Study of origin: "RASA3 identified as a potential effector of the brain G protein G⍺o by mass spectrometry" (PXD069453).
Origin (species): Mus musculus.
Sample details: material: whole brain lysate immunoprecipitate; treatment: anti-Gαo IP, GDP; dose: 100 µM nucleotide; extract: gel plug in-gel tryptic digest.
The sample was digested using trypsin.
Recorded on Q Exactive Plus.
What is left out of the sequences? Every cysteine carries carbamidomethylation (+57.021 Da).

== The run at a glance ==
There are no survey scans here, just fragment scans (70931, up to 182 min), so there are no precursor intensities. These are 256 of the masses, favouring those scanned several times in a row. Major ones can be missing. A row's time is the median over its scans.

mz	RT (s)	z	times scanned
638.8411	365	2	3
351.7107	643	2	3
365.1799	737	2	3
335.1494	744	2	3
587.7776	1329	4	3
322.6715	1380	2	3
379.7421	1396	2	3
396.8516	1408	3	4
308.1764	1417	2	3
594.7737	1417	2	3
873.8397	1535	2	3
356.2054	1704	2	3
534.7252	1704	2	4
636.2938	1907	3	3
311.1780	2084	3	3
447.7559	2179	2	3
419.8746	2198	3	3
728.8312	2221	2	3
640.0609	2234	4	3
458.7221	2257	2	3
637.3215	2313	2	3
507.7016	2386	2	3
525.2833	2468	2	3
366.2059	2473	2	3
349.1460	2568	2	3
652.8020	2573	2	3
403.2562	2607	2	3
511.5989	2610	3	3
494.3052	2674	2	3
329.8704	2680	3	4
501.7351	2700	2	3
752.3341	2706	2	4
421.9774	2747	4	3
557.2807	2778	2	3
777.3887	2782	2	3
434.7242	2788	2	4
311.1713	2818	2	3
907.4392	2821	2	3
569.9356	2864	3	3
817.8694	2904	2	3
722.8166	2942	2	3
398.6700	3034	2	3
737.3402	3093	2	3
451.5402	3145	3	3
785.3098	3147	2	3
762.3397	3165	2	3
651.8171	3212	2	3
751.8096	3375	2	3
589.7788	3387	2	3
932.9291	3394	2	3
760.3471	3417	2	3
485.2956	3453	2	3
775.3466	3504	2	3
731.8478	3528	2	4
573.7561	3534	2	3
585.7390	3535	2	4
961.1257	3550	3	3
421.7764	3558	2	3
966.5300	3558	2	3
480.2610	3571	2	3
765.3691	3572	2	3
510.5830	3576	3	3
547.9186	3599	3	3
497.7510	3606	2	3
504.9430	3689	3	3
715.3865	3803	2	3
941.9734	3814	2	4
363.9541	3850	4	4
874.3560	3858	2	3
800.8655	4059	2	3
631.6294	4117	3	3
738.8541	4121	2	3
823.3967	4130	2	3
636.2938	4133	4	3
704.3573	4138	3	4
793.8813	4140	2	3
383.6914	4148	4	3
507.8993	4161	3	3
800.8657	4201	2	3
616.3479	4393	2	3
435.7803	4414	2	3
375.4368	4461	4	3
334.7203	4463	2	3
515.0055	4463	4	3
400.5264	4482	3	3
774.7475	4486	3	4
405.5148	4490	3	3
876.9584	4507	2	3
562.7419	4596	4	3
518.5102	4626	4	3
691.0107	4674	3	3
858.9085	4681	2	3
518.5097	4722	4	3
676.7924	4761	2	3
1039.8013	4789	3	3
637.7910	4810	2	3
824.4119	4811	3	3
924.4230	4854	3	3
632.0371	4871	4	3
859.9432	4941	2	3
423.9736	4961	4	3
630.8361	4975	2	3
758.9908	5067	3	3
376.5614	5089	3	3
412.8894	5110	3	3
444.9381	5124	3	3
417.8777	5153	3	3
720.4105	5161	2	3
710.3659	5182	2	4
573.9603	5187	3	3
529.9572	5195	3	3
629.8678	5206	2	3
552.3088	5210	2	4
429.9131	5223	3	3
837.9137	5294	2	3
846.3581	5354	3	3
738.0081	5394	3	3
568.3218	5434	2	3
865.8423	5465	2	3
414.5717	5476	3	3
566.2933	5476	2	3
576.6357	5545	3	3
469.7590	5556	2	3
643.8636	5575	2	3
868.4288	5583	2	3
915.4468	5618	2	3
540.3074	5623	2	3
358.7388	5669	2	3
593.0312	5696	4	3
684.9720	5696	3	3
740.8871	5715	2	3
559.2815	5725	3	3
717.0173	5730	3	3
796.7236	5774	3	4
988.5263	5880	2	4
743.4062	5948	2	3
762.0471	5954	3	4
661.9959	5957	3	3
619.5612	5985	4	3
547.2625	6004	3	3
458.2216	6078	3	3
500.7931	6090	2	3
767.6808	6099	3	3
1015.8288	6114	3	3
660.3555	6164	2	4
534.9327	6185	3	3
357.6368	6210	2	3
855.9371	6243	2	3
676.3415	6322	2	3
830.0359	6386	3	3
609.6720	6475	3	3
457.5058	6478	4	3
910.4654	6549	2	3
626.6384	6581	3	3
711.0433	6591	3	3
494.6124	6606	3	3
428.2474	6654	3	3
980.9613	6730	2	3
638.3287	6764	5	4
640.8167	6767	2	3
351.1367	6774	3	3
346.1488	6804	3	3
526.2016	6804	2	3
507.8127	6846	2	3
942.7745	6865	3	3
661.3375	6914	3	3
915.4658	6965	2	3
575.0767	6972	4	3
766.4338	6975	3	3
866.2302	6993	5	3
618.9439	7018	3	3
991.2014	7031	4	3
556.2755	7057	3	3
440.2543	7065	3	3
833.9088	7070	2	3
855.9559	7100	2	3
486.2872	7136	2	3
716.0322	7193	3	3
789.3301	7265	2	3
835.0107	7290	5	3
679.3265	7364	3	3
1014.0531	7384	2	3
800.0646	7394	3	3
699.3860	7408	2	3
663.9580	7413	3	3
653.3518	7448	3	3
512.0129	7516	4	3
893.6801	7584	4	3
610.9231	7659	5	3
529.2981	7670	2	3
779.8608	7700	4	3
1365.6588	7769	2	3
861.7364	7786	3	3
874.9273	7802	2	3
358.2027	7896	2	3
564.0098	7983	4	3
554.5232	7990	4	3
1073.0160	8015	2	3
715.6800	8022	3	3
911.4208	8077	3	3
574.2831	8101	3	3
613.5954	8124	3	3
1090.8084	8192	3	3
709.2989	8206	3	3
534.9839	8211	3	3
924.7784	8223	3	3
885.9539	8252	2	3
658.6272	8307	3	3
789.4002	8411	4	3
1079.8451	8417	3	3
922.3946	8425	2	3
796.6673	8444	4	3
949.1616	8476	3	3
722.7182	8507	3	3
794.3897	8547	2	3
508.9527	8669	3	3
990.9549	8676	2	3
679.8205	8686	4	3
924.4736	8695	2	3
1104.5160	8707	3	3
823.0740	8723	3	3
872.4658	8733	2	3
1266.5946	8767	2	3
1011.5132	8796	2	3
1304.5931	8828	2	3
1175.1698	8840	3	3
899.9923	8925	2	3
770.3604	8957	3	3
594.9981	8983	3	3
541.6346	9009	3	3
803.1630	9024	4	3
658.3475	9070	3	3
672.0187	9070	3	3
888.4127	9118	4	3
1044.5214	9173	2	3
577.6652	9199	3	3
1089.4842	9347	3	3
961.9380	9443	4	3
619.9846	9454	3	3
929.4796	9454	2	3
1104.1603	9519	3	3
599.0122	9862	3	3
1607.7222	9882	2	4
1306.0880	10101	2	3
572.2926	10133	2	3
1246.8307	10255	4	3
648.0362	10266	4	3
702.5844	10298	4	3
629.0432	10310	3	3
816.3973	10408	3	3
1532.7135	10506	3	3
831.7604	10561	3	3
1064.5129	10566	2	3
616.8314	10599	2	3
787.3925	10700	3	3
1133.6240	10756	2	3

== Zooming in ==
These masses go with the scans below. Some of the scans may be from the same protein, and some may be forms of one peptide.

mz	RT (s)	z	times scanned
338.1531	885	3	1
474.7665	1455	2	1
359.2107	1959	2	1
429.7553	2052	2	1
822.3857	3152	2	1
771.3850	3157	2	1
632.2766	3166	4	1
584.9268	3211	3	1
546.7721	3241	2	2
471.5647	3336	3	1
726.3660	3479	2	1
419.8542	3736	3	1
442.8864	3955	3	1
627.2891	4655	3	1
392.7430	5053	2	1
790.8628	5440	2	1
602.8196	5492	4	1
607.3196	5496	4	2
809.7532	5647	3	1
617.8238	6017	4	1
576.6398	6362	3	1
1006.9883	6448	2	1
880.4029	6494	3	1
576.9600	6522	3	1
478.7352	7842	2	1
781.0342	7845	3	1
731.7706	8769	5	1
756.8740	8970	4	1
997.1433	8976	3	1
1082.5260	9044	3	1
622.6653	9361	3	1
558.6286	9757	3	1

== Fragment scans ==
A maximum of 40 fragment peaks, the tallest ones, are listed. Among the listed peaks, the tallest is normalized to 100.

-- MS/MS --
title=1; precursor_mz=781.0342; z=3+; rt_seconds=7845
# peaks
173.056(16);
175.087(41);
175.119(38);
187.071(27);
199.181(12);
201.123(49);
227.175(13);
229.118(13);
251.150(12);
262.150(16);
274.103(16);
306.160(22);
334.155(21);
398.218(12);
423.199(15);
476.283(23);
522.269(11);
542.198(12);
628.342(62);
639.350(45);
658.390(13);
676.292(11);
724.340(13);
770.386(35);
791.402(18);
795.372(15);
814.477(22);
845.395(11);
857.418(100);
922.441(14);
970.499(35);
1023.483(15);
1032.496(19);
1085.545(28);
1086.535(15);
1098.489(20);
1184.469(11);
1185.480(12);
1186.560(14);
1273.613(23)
Call: DASPGGPGGPGFASTDISMYTLSR
Estimated probability: 0.99
Fragment assignments:
  857.418 y(7)
  201.123 int IS
  639.350 y(5)
  175.119 y(1)
  770.386 y(6)
  970.499 y(8)
  187.071 b(2)
  1273.613 y(11)
  476.283 y(4)
  262.150 y(2)
  274.103 b(3)
  423.199 int PGGPGG
  1186.560 y(10)
  229.118 int DI

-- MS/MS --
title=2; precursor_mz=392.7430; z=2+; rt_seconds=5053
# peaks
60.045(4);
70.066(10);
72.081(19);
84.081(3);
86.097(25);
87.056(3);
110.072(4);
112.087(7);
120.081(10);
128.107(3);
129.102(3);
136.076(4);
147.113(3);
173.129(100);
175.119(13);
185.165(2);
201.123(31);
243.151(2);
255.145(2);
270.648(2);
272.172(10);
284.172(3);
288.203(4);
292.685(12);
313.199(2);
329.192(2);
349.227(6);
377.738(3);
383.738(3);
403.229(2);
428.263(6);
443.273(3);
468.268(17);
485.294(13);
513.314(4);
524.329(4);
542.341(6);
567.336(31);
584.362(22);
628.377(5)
Call: SLVRPGR
Estimated probability: 0.60
Lower-ranked matches: SLVRGPR - 0.35
Fragment assignments under the best match:
  173.129 a(2)
  567.336 y(5)-NH3
  201.123 b(2)
  86.097 immonium L/I
  584.362 y(5)
  72.081 immonium V
  468.268 y(4)-NH3
  175.119 y(1)
  485.294 y(4)
  292.685 y(5) 2+
  70.066 immonium P
  112.087 immonium R-NH3
  349.227 y(6) 2+
  60.045 a(1)
  284.172 y(5)-NH3 2+
  383.738 prec-H2O 2+
  329.192 y(3)
  243.151 y(4) 2+

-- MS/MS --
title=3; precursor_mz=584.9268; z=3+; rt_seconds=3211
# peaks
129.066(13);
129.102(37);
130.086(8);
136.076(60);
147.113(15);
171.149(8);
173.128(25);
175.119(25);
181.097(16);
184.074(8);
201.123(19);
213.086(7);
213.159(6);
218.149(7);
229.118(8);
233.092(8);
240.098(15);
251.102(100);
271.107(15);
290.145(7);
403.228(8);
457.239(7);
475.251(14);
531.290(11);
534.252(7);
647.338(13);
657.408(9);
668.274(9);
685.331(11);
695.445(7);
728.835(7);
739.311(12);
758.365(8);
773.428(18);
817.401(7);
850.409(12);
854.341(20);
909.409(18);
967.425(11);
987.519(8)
Call: DYENDEDVNKQLDR
Estimated probability: 0.90
Fragment assignments:
  251.102 a(2)
  136.076 immonium Y
  175.119 y(1)
  773.428 y(6)
  531.290 y(4)
  403.228 y(3)
  987.519 y(8)
  290.145 y(2)
  457.239 int DVNK
  728.835 y(12)-H2O 2+

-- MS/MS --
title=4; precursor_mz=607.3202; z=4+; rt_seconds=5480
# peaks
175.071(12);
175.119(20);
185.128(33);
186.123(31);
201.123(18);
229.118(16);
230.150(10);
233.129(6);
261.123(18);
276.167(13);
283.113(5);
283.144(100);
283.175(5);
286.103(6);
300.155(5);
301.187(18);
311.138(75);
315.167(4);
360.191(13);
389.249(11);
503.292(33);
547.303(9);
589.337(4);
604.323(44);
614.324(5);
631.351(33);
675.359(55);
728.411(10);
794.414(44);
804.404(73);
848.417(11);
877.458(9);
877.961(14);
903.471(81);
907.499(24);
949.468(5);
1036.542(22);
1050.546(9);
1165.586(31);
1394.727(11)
Call: ALSSEGKPYVTKEELYQNLTR
Estimated probability: 0.99
Fragment assignments:
  794.414 y(6)
  185.128 b(2)
  503.292 y(4)
  631.351 y(5)
  186.123 y(3)-H2O 2+
  1165.586 y(9)
  907.499 y(7)
  1036.542 y(8)
  175.119 y(1)
  877.961 y(14) 2+ isotope
  360.191 int PYV
  276.167 y(2)
  1394.727 y(11)
  389.249 y(3)
  877.458 y(14) 2+
  614.324 y(5)-NH3
  283.175 int GKP
  589.337 int PYVTK
  315.167 int EGK

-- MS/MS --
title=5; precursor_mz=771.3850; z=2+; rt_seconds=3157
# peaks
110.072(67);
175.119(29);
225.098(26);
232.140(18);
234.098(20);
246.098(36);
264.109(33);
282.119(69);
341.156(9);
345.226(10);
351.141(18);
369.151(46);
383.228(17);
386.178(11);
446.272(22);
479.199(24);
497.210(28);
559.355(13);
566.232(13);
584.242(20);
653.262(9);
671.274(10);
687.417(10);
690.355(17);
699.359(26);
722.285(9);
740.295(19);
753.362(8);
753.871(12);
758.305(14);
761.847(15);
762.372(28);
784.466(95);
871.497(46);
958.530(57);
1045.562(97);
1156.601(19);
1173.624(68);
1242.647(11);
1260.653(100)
Call: GSHSQSSSPGALTLGR
Estimated probability: 0.99
Fragment assignments:
  1260.653 y(13)
  1045.562 y(11)
  784.466 y(8)
  282.119 b(3)
  1173.624 y(12)
  110.072 immonium H
  958.530 y(10)
  871.497 y(9)
  369.151 b(4)
  264.109 b(3)-H2O
  175.119 y(1)
  497.210 b(5)
  225.098 int SH
  699.359 y(14) 2+
  479.199 b(5)-H2O
  446.272 y(4)
  584.242 b(6)
  740.295 b(8)-H2O
  1156.601 y(12)-NH3
  351.141 b(4)-H2O
  232.140 y(2)
  690.355 y(14)-H2O 2+
  758.305 b(8)
  559.355 y(5)
  566.232 b(6)-H2O
  1242.647 y(13)-H2O
  687.417 y(7)
  345.226 y(3)
  671.274 b(7)
  341.156 a(4)
  653.262 b(7)-H2O

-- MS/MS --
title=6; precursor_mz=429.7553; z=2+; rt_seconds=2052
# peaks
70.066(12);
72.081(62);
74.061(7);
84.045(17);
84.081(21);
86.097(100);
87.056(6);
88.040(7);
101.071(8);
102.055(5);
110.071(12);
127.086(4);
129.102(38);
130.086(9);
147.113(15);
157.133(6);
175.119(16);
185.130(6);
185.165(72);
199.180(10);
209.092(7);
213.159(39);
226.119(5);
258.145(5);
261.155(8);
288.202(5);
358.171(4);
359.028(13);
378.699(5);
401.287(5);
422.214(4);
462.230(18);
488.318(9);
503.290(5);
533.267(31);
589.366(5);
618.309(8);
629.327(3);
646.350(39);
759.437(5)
Call: VLIASNNK
Estimated probability: 0.99
Fragment assignments:
  86.097 immonium L/I
  185.165 a(2)
  72.081 immonium V
  646.350 y(6)
  213.159 b(2)
  129.102 y(1)-H2O
  533.267 y(5)
  84.081 immonium K-NH3
  462.230 y(4)
  147.113 y(1)
  130.086 y(1)-NH3
  261.155 y(2)
  87.056 immonium N
  157.133 int IA-CO
  185.130 int IA
  759.437 y(7)
  358.171 y(3)-NH3
  629.327 y(6)-NH3

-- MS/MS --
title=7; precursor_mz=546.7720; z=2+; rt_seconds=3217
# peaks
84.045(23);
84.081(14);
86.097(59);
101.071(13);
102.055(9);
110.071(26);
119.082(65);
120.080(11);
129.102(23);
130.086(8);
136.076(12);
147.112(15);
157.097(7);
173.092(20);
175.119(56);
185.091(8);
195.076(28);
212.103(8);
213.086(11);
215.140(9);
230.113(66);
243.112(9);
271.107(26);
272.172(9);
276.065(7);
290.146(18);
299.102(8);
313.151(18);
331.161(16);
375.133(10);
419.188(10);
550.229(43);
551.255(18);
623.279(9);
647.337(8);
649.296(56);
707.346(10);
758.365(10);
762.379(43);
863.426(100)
Call: TQTLVMEDR
Estimated probability: 0.99
Fragment assignments:
  863.426 y(7)
  230.113 b(2)
  86.097 immonium L/I
  649.296 y(5)
  175.119 y(1)
  762.379 y(6)
  550.229 y(4)
  84.045 immonium E-H2O
  290.146 y(2)
  313.151 b(3)-H2O
  331.161 b(3)
  101.071 immonium Q
  213.086 b(2)-NH3
  419.188 y(3)
  102.055 immonium E
  215.140 int TL
  212.103 b(2)-H2O

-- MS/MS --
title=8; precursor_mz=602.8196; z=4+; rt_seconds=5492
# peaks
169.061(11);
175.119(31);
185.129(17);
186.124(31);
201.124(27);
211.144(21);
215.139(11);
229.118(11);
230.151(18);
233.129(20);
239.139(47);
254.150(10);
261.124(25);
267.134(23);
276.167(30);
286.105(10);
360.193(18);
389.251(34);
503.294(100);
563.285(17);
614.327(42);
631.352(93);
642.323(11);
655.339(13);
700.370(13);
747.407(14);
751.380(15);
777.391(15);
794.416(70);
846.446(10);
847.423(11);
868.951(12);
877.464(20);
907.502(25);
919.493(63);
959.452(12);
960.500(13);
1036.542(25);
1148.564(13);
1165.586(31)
Call: ALS[-18.0106]SEGKPYVTKEELYQNLTR
Estimated probability: 0.30
Lower-ranked matches: ALSS[-18.0106]EGKPYVTKEELYQNLTR - 0.30; ALSSE[-18.0106]GKPYVTKEELYQNLTR - 0.30
Fragment assignments under the best match:
  503.294 y(4)
  631.352 y(5)
  794.416 y(6)
  614.327 y(5)-NH3
  389.251 y(3)
  186.124 y(3)-H2O 2+
  175.119 y(1)
  1165.586 y(9)
  276.167 y(2)
  201.124 int VT
  907.502 y(7)
  1036.542 y(8)
  261.124 int PY
  877.464 y(14) 2+
  233.129 int PY-CO
  230.151 int TK
  360.193 int PYV
  185.129 b(2)
  777.391 y(6)-NH3
  751.380 b(14) 2+
  747.407 y(12) 2+
  655.339 b(7)
  1148.564 y(9)-NH3
  868.951 y(14)-NH3 2+
  215.139 int LT
  286.105 int S[-18.0106]SE
  254.150 b(3)

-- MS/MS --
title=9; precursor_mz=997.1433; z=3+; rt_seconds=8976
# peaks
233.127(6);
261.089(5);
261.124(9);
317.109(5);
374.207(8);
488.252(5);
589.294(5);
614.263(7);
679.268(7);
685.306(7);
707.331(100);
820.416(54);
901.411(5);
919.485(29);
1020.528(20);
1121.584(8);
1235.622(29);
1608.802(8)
Call: SDNFNTGNMTVLSPYLNTTVLPSSSSSR
Estimated probability: 0.90
Fragment assignments:
  707.331 y(7)
  820.416 y(8)
  1235.622 y(12)
  919.485 y(9)
  1020.528 y(10)
  261.124 int PY
  374.207 int PYL
  1121.584 y(11)
  679.268 b(6)
  233.127 int PY-CO
  488.252 int PYLN
  589.294 int PYLNT
  317.109 b(3)

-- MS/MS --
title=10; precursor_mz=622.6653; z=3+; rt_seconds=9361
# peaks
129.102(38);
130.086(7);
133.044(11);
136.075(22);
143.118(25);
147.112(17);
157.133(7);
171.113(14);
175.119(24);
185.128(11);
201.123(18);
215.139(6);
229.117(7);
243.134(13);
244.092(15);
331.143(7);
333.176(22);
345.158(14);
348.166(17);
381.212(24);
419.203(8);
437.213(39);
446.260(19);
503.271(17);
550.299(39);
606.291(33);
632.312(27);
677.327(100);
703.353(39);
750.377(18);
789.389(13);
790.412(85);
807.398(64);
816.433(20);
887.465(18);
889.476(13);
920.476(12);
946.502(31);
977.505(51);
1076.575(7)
Call: [+42.0106]-VSHALAEGLGVIACIGEK
Estimated probability: 0.90
Fragment assignments:
  677.327 y(6)
  790.412 y(7)
  807.398 b(8)
  977.505 b(10)
  437.213 b(4)
  550.299 b(5)
  129.102 y(1)-H2O
  606.291 y(5)
  946.502 y(9)
  143.118 int GL-CO
  333.176 y(3)
  446.260 y(4)
  201.123 a(2)
  750.377 b(7)
  147.112 y(1)
  348.166 b(3)-H2O
  345.158 int IAC
  171.113 int GL
  889.476 y(8)
  789.389 b(8)-H2O
  920.476 b(9)
  185.128 int AL
  133.044 immonium C(cam)
  419.203 b(4)-H2O
  1076.575 b(11)
  331.143 int CIG
  229.117 b(2)
  130.086 y(1)-NH3
  157.133 int AL-CO

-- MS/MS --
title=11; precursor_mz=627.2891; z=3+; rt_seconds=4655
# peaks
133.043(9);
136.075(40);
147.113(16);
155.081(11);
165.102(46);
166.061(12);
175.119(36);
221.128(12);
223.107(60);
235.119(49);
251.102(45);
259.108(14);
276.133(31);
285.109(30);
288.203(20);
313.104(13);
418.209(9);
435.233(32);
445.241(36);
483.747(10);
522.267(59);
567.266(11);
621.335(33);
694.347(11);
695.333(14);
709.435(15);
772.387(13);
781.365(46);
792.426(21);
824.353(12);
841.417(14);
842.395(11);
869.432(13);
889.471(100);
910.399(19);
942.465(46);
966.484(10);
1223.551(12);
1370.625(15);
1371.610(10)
Call: FQPHFGQQECVSPYR
Estimated probability: 0.99
Fragment assignments:
  522.267 y(4)
  781.365 y(6)
  136.075 immonium Y
  175.119 y(1)
  621.335 y(5)
  435.233 y(3)
  276.133 b(2)
  910.399 y(7)
  1370.625 y(11)
  259.108 b(2)-NH3
  1223.551 y(10)
  842.395 b(7)
  567.266 int PHFGQ
  418.209 y(3)-NH3
  133.043 immonium C(cam)

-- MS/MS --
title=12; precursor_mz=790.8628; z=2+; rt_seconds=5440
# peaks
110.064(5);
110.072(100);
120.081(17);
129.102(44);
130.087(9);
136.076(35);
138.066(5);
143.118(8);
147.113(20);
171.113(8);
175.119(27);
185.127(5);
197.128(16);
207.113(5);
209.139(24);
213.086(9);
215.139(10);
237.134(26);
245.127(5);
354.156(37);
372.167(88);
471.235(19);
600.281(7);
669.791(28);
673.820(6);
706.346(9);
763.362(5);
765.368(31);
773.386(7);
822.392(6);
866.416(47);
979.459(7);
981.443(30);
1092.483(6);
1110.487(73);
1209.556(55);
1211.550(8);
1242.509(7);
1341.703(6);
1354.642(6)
Call: SFHVEDTPVCFSR
Estimated probability: 0.99
Fragment assignments:
  110.072 immonium H
  372.167 b(3)
  1110.487 y(9)
  1209.556 y(10)
  866.416 y(7)
  354.156 b(3)-H2O
  765.368 y(6)
  981.443 y(8)
  175.119 y(1)
  237.134 int HV
  209.139 int HV-CO
  471.235 b(4)
  120.081 immonium F
  197.128 int PV
  600.281 b(5)
  1092.483 y(9)-H2O
  207.113 a(2)
  245.127 y(2)-NH3

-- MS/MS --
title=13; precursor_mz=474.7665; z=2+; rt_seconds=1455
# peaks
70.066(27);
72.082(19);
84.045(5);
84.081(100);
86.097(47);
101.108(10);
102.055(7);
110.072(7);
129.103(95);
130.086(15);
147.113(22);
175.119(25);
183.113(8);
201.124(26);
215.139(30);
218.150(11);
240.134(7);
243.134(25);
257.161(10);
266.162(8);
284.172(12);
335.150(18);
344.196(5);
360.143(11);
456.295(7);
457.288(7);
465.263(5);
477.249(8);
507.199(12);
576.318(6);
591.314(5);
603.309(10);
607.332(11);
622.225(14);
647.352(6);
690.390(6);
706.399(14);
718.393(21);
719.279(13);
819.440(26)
Call: LEVSHVHK
Estimated probability: 0.98
Fragment assignments:
  84.081 immonium K-NH3
  129.103 y(1)-H2O
  86.097 immonium L/I
  215.139 a(2)
  243.134 b(2)
  147.113 y(1)
  72.082 immonium V
  130.086 y(1)-NH3
  706.399 y(6)
  284.172 y(2)
  607.332 y(5)
  101.108 immonium K
  266.162 y(2)-H2O
  110.072 immonium H
  102.055 immonium E
  647.352 b(6)-H2O
  84.045 immonium E-H2O

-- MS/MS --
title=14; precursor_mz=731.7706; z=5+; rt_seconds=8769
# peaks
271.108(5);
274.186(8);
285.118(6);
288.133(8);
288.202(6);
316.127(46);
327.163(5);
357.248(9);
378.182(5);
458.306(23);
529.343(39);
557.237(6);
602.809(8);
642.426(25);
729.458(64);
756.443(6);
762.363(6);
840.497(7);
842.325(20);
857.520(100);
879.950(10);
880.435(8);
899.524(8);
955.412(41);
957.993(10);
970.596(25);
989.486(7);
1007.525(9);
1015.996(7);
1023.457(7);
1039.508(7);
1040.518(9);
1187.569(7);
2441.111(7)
Call: SQHTDDSALLVSLSGLDGVSCVATRPHSSAFTPLK at M+1
Estimated probability: 0.60
Fragment assignments:
  955.412 b(9)
  842.325 b(8)
  957.993 y(18) 2+
  879.950 y(16) 2+
  357.248 y(3)
  285.118 b(5) 2+

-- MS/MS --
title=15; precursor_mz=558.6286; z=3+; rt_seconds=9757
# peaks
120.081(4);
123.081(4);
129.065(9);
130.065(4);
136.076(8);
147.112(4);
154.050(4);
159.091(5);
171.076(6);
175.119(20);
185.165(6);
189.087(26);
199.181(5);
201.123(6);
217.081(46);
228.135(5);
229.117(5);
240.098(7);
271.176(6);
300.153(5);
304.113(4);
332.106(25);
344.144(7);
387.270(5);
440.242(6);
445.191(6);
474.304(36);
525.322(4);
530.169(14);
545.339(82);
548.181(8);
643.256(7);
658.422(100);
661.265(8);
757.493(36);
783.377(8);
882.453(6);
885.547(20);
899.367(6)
Call: SESEDLQQVIASVLR
Estimated probability: 0.99
Fragment assignments:
  658.422 y(6)
  545.339 y(5)
  217.081 b(2)
  474.304 y(4)
  757.493 y(7)
  189.087 a(2)
  332.106 int SED
  175.119 y(1)
  885.547 y(8)
  530.169 b(5)-H2O
  661.265 b(6)
  548.181 b(5)
  643.256 b(6)-H2O
  271.176 y(2)-NH3
  201.123 int DL-CO
  899.367 b(8)-H2O
  445.191 int SEDL
  228.135 int QV
  229.117 int DL
  387.270 y(3)
  304.113 b(3)

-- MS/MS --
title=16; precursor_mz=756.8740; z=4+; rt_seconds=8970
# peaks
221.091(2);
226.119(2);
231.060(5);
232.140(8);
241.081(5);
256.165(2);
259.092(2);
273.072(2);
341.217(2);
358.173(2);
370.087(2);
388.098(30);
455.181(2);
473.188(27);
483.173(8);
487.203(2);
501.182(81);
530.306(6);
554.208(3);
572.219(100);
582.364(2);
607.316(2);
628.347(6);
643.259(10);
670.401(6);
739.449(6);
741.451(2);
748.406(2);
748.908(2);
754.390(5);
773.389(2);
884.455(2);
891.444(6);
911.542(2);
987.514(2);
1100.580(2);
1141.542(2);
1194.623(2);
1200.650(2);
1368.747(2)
Call: AGYGEYSEDVHLHTPPAPVLHFFLDGR
Estimated probability: 0.60
Fragment assignments:
  232.140 y(2)
  891.444 y(7)
  754.390 y(6)
  1200.650 y(10)
  987.514 y(8)-NH3
  1368.747 y(12)
  607.316 y(5)

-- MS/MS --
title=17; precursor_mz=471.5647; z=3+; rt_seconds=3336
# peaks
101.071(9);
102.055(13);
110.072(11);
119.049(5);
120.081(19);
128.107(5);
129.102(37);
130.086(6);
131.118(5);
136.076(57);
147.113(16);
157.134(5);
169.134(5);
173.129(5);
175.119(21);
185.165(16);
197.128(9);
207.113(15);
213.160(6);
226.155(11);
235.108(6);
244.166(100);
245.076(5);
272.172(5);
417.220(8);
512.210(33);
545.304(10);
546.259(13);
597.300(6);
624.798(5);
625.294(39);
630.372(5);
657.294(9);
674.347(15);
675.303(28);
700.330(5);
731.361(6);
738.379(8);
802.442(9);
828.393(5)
Call: [-17.0265]-QRDELIEENQR
Estimated probability: 0.99
Fragment assignments:
  625.294 b(5)
  512.210 b(4)
  675.303 y(5)
  175.119 y(1)
  102.055 immonium E
  546.259 y(4)
  101.071 immonium Q
  657.294 y(5)-H2O
  738.379 b(6)
  417.220 y(3)
  597.300 a(5)

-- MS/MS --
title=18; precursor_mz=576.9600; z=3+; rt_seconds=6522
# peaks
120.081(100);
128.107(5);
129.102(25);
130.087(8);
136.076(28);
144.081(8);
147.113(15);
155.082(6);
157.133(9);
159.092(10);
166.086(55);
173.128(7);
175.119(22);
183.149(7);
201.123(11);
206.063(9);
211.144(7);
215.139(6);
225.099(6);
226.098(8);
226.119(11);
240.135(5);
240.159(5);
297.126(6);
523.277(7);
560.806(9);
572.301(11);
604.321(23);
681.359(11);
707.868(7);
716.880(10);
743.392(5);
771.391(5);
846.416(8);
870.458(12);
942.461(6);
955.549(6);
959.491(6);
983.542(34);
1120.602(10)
Call: NFRPAGGAVLHSPGAMF
Estimated probability: 0.99
Fragment assignments:
  120.081 immonium F
  166.086 y(1)
  983.542 b(10)
  604.321 b(12) 2+
  870.458 b(9)
  226.119 int PAG
  681.359 b(14) 2+
  716.880 b(15) 2+
  1120.602 b(11)
  560.806 b(11) 2+
  707.868 b(15)-H2O 2+
  225.099 int HS
  955.549 a(10)
  297.126 y(2)
  155.082 int PG
  771.391 b(8)
  743.392 a(8)

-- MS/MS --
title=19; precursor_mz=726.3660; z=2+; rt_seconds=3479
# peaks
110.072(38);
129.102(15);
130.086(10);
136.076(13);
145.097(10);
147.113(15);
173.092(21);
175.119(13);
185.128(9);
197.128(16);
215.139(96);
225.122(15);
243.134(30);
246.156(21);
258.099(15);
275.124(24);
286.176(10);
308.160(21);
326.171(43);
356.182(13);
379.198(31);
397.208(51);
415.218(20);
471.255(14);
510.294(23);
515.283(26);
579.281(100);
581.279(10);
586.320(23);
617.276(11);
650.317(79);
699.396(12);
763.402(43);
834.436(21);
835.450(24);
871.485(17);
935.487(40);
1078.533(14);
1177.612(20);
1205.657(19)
Call: HHVDQPIDYSLK
Estimated probability: 0.90
Fragment assignments:
  110.072 immonium H
  275.124 b(2)
  835.450 y(7)
  510.294 y(4)
  1177.612 y(10)
  129.102 y(1)-H2O
  147.113 y(1)
  1078.533 y(9)
  136.076 immonium Y
  356.182 b(3)-H2O
  617.276 b(5)
  130.086 y(1)-NH3

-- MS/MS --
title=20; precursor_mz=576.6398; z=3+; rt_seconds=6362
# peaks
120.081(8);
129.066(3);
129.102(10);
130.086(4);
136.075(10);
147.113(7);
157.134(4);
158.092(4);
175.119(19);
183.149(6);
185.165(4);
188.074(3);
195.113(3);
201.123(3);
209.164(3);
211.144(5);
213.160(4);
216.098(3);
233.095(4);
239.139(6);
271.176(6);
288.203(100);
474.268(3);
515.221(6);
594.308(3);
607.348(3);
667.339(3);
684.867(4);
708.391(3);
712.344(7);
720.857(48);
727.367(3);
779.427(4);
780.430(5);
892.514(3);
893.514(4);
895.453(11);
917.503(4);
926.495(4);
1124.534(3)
Call: NERDVLREELADLR
Estimated probability: 0.90
Fragment assignments:
  288.203 y(2)
  720.857 b(12) 2+
  175.119 y(1)
  712.344 b(12)-NH3 2+
  515.221 b(4)
  271.176 y(2)-NH3
  185.165 int VL-CO
  158.092 y(1)-NH3
  213.160 int VL
  607.348 y(10) 2+
  474.268 y(4)
  727.367 b(6)
  1124.534 b(9)-NH3
  216.098 a(2)

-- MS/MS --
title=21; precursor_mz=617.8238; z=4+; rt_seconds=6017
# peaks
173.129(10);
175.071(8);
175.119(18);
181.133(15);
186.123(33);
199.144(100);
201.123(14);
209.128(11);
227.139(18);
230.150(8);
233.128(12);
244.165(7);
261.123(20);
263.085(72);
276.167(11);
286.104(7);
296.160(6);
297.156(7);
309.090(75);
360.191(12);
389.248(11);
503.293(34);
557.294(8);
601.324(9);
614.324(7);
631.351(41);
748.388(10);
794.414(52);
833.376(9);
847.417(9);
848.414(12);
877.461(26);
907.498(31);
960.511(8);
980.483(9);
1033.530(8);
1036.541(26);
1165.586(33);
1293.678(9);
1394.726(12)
Relative to scan 4, this peptide measures about 42.01 Da heavier. Recurring here: that scan's y(4), y(5), y(6), y(7), y(8), y(9), y(11) and y(14) 2+. Shifted by that mass: that scan's b(2) to 227.139.
Call: [+42.0106]-ALSSEGKPYVTKEELYQNLTR
Estimated probability: 0.80
Fragment assignments:
  199.144 a(2)
  794.414 y(6)
  631.351 y(5)
  503.293 y(4)
  1165.586 y(9)
  186.123 y(3)-H2O 2+
  907.498 y(7)
  1036.541 y(8)
  877.461 y(14) 2+
  261.123 int PY
  227.139 b(2)
  175.119 y(1)
  201.123 int LS
  1394.726 y(11)
  233.128 int PY-CO
  360.191 int PYV
  276.167 y(2)
  389.248 y(3)
  209.128 b(2)-H2O
  173.129 int LS-CO
  1293.678 y(10)
  230.150 int TK
  175.071 int SS
  614.324 y(5)-NH3
  296.160 b(3)-H2O

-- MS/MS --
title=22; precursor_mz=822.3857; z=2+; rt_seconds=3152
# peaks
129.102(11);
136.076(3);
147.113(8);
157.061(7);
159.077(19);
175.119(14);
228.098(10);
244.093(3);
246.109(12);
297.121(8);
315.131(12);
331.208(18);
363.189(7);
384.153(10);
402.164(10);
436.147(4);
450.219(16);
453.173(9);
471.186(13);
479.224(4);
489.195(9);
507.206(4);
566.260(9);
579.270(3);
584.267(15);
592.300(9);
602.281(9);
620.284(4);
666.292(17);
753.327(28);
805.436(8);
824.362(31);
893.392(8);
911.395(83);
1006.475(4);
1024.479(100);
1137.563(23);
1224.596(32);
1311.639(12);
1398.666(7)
Call: TGSSSSILSASSESSEK
Estimated probability: 0.99
Fragment assignments:
  1024.479 y(10)
  911.395 y(9)
  1224.596 y(12)
  824.362 y(8)
  753.327 y(7)
  1137.563 y(11)
  159.077 b(2)
  666.292 y(6)
  450.219 y(4)
  1311.639 y(13)
  315.131 b(4)-H2O
  246.109 b(3)
  129.102 y(1)-H2O
  402.164 b(5)-H2O
  228.098 b(3)-H2O
  489.195 b(6)-H2O
  602.281 b(7)-H2O
  893.392 y(9)-H2O
  147.113 y(1)
  363.189 y(3)
  1398.666 y(14)
  620.284 b(7)
  1006.475 y(10)-H2O
  507.206 b(6)

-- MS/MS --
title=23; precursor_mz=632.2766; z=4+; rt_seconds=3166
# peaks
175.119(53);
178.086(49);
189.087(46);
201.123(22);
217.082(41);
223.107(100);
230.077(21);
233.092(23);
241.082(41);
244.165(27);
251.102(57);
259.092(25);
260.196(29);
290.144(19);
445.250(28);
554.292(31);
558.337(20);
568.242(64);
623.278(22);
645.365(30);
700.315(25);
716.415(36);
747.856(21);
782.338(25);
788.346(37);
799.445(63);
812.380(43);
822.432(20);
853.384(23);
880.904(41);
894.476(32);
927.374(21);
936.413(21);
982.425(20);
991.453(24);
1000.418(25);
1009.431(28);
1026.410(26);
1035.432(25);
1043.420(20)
Call: YSEEEQHEEEEERPTNYSIK
Estimated probability: 0.90
Fragment assignments:
  223.107 a(2)
  251.102 b(2)
  812.380 y(13) 2+
  880.904 y(14) 2+
  788.346 y(19) 3+
  554.292 y(9) 2+
  260.196 y(2)
  233.092 b(2)-H2O
  747.856 y(12) 2+
  822.432 y(7)

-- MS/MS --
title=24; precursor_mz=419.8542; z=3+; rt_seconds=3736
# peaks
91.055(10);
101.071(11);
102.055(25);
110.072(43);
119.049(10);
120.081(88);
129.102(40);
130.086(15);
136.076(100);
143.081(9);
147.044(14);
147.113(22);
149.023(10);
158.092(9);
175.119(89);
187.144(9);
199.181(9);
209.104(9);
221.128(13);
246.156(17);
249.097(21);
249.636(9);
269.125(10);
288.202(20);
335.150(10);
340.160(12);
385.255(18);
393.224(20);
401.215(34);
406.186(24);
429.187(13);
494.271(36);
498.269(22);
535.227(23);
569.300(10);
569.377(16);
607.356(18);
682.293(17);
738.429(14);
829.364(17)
Call: YQHFFEACR
Estimated probability: 0.99
Fragment assignments:
  136.076 immonium Y
  175.119 y(1)
  120.081 immonium F
  110.072 immonium H
  102.055 immonium E
  406.186 y(3)
  535.227 y(4)
  682.293 y(5)
  829.364 y(6)
  429.187 b(3)
  101.071 immonium Q
  335.150 y(2)
  158.092 y(1)-NH3

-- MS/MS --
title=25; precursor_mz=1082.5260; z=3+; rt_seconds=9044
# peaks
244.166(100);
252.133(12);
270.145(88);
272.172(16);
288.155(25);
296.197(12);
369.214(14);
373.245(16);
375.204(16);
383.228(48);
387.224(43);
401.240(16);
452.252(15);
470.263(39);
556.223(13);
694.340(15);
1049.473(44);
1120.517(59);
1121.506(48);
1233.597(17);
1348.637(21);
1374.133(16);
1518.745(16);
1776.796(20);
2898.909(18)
Call: ISSIVTPDLDDNKAEEGDILAECINSAMPK
Estimated probability: 0.90
Fragment assignments:
  244.166 y(2)
  270.145 b(3)-H2O
  1120.517 y(10)
  383.228 b(4)-H2O
  1049.473 y(9)
  387.224 int SSIV
  288.155 b(3)
  1348.637 b(25)-NH3 2+
  1776.796 y(16)
  1233.597 y(11)
  1518.745 y(14)
  373.245 a(4)
  401.240 b(4)
  375.204 y(3)
  556.223 int PDLDD

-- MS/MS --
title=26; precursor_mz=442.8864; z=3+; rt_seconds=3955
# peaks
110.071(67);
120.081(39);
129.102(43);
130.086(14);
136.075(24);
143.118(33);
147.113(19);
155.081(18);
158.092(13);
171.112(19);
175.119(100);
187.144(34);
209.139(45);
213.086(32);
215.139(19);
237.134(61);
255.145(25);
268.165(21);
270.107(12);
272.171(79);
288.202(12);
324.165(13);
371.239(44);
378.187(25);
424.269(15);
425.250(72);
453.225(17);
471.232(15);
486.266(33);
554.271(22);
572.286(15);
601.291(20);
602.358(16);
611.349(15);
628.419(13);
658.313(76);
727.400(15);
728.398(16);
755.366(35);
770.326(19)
Call: HVSFTPGDDVPR
Estimated probability: 0.99
Fragment assignments:
  175.119 y(1)
  272.171 y(2)
  658.313 y(6)
  110.071 immonium H
  237.134 b(2)
  209.139 a(2)
  371.239 y(3)
  120.081 immonium F
  755.366 y(7)
  486.266 y(4)
  378.187 y(7) 2+
  255.145 y(2)-NH3
  554.271 b(5)-H2O
  601.291 y(5)
  155.081 int PG
  453.225 b(4)-H2O
  471.232 b(4)
  572.286 b(5)
  324.165 b(3)
  158.092 y(1)-NH3
  270.107 int PGD

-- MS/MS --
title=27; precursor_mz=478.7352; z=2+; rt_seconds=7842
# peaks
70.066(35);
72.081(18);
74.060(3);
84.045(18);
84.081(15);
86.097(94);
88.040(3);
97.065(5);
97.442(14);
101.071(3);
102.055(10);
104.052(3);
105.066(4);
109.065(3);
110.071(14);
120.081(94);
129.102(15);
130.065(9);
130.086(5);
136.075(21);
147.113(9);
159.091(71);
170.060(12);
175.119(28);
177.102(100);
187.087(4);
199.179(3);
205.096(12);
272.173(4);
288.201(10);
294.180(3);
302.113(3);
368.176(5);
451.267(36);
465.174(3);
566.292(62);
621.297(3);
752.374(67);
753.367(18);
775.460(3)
Call: GFWDYIR
Estimated probability: 0.99
Fragment assignments:
  177.102 a(2)
  120.081 immonium F
  86.097 immonium L/I
  159.091 immonium W
  752.374 y(5)
  566.292 y(4)
  451.267 y(3)
  175.119 y(1)
  136.075 immonium Y
  205.096 b(2)
  288.201 y(2)
  368.176 y(5)-NH3 2+
  187.087 b(2)-H2O
  465.174 int WDY
  302.113 int WD
  88.040 immonium D

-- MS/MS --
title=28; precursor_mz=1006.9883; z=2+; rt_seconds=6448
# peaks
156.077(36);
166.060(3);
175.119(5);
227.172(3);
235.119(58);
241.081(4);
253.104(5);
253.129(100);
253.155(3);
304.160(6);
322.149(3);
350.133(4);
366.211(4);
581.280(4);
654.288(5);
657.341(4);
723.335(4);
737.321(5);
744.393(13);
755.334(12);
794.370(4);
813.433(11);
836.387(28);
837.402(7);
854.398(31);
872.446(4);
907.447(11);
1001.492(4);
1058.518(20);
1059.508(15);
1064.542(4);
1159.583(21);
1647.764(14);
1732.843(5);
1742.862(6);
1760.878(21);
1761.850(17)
Call: not identified

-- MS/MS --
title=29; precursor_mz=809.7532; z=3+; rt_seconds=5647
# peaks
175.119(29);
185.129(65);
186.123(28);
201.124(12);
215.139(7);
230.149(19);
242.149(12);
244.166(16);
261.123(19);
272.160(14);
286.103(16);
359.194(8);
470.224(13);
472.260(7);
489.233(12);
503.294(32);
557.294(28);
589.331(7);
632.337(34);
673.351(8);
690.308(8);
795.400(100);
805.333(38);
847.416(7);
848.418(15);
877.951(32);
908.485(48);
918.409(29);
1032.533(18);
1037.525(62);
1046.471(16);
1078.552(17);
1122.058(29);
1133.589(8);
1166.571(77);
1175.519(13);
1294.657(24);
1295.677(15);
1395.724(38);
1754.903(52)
Relative to scan 4, this peptide measures about 0.99 Da heavier. Shared peaks include that scan's b(2), y(1) and y(4). Moved by the same mass: that scan's y(5) to 632.337, y(6) to 795.400, y(7) to 908.485, y(8) to 1037.525, y(9) to 1166.571.
Call: ALSSEGKPYVTKEELYQ[+0.9840]NLTR
Estimated probability: 0.95
Fragment assignments:
  795.400 y(6)
  1166.571 y(9)
  185.129 b(2)
  1037.525 y(8)
  1754.903 y(14)
  908.485 y(7)
  1395.724 y(11)
  632.337 y(5)
  877.951 y(14) 2+
  503.294 y(4)
  1122.058 y(19) 2+
  175.119 y(1)
  186.123 y(3)-H2O 2+
  1294.657 y(10)
  230.149 int TK
  261.123 int PY
  1032.533 b(10)
  1078.552 y(18) 2+
  244.166 a(3)
  272.160 b(3)
  470.224 b(5)-H2O
  201.124 int LS
  673.351 b(7)
  1133.589 b(11)
  359.194 b(4)
  589.331 int PYVTK
  215.139 int LT

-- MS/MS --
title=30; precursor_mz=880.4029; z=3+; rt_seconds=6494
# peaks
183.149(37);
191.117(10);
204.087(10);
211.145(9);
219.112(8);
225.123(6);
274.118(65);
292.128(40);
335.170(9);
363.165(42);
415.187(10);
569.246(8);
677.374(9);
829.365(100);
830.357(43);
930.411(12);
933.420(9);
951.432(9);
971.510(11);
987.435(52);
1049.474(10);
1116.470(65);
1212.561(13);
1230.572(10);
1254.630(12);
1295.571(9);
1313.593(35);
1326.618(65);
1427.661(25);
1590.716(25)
Call: GSFALDSPHHYTPIEGTPYCFSR
Estimated probability: 0.90
Fragment assignments:
  829.365 y(6)
  1326.618 y(11)
  274.118 b(3)-H2O
  1116.470 y(9)
  987.435 y(8)
  363.165 b(4)
  292.128 b(3)
  183.149 int PI-CO
  1313.593 b(12)
  1590.716 y(13)
  1427.661 y(12)
  1212.561 b(11)
  930.411 y(7)
  415.187 y(6) 2+
  1049.474 b(10)
  191.117 int FA-CO
  1295.571 b(12)-H2O
  211.145 int PI
  335.170 a(4)
  569.246 y(4)
  219.112 int FA

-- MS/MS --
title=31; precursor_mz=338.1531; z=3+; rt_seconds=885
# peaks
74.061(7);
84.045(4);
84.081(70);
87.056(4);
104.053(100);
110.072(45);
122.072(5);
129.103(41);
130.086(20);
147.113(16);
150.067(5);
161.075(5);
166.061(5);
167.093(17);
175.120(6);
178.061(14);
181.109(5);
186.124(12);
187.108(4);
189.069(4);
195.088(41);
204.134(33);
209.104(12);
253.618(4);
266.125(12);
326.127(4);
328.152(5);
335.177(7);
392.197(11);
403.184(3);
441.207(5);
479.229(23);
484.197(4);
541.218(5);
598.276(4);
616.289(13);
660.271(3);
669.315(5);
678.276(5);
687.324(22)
Call: MGHAHSGMGK
Estimated probability: 0.99
Fragment assignments:
  104.053 immonium M
  84.081 immonium K-NH3
  110.072 immonium H
  195.088 int GH
  129.103 y(1)-H2O
  204.134 y(2)
  479.229 y(5)
  687.324 y(7)
  130.086 y(1)-NH3
  167.093 int GH-CO
  147.113 y(1)
  616.289 y(6)
  209.104 int HA
  186.124 y(2)-H2O
  266.125 int GHA
  392.197 y(4)
  74.061 y(1) 2+
  335.177 y(3)
  161.075 a(2)
  181.109 int HA-CO
  669.315 y(7)-H2O
  678.276 b(7)
  441.207 y(9) 2+
  598.276 y(6)-H2O
  189.069 b(2)
  326.127 b(3)
  187.108 y(2)-NH3
  660.271 b(7)-H2O
  403.184 int GHAH

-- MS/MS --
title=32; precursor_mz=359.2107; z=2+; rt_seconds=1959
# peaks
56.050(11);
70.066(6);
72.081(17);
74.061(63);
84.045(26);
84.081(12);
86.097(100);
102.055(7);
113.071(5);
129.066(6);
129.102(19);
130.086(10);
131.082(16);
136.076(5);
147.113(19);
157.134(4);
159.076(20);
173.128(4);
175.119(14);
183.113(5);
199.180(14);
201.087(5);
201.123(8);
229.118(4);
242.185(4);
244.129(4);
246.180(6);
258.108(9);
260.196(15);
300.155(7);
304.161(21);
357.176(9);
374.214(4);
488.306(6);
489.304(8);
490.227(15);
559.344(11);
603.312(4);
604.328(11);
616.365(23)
Call: TGAEVLK
Estimated probability: 0.99
Fragment assignments:
  86.097 immonium L/I
  74.061 a(1)
  84.045 immonium E-H2O
  616.365 y(6)
  159.076 b(2)
  147.113 y(1)
  129.102 y(1)-H2O
  72.081 immonium V
  131.082 a(2)
  260.196 y(2)
  84.081 immonium K-NH3
  559.344 y(5)
  130.086 y(1)-NH3
  357.176 int GAEV
  258.108 int GAE
  201.123 int EV-CO
  300.155 int AEV
  102.055 immonium E
  488.306 y(4)
  129.066 int GA
  201.087 int AE
  229.118 int EV
  242.185 y(2)-H2O

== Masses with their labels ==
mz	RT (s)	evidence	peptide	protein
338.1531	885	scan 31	MGHAHSGMGK	Syn1
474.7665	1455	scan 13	LEVSHVHK	Rogdi
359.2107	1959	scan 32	TGAEVLK	Rogdi
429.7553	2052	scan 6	VLIASNNK	Lrch3 (or a close relative)
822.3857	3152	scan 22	TGSSSSILSASSESSEK	Apc
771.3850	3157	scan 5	GSHSQSSSPGALTLGR	Syn1
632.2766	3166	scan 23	YSEEEQHEEEEERPTNYSIK	Apc
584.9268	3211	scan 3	DYENDEDVNKQLDR	Trappc3
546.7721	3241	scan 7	TQTLVMEDR	Gpr158
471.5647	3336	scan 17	[-17.0265]-QRDELIEENQR	Lrrfip2
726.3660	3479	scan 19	HHVDQPIDYSLK	Apc
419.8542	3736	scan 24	YQHFFEACR	Arhgef9
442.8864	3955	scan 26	HVSFTPGDDVPR	Apc
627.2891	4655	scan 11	FQPHFGQQECVSPYR	Apc
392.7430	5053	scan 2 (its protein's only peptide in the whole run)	SLVRPGR (uncertain)	B4galnt4, if the peptide is right (rests on one peptide)
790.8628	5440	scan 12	SFHVEDTPVCFSR	Apc
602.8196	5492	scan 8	ALS[-18.0106]SEGKPYVTKEELYQNLTR (site uncertain)	Sptan1
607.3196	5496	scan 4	ALSSEGKPYVTKEELYQNLTR	Sptan1
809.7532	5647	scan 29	ALSSEGKPYVTKEELYQ[+0.9840]NLTR	Sptan1
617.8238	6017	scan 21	[+42.0106]-ALSSEGKPYVTKEELYQNLTR (uncertain)	Sptan1, if the peptide is right
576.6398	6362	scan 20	NERDVLREELADLR	Lrrfip2
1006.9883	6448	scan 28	unassigned	-
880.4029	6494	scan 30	GSFALDSPHHYTPIEGTPYCFSR	a variant or close relative of Apc
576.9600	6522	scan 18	NFRPAGGAVLHSPGAMF	Rogdi
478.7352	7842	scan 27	GFWDYIR	Rundc3a
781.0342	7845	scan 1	DASPGGPGGPGFASTDISMYTLSR	Cacng8
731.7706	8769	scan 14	SQHTDDSALLVSLSGLDGVSCVATRPHSSAFTPLK at M+1 (uncertain)	Lrch3, if the peptide is right
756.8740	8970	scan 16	AGYGEYSEDVHLHTPPAPVLHFFLDGR (uncertain)	Trim46, if the peptide is right
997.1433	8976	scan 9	SDNFNTGNMTVLSPYLNTTVLPSSSSSR	Apc
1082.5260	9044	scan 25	ISSIVTPDLDDNKAEEGDILAECINSAMPK	Apc
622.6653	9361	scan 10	[+42.0106]-VSHALAEGLGVIACIGEK	Tpi1
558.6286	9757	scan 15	SESEDLQQVIASVLR	Apc

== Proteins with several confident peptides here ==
- Scans 5 and 31: 2 peptides of Synapsin-1 (Syn1, O88935). These scans cover residues 270-279 and 431-446 of its 706 residues.
- Scans 9, 11, 12, 15, 19, 22, 23, 25, 26 and 30: 10 peptides of Adenomatous polyposis coli protein (Apc, Q61315) or of its close relatives.
- Scans 13, 18 and 32: 3 peptides of Protein rogdi homolog (Rogdi, Q3TDK6). These scans cover residues 138-144, 216-232 and 239-246 of its 287 residues.
- Scans 17 and 20: 2 peptides of Leucine-rich repeat flightless-interacting protein 2 (Lrrfip2, A0A668KLE1). These scans cover residues 452-462 and 503-516 of its 722 residues.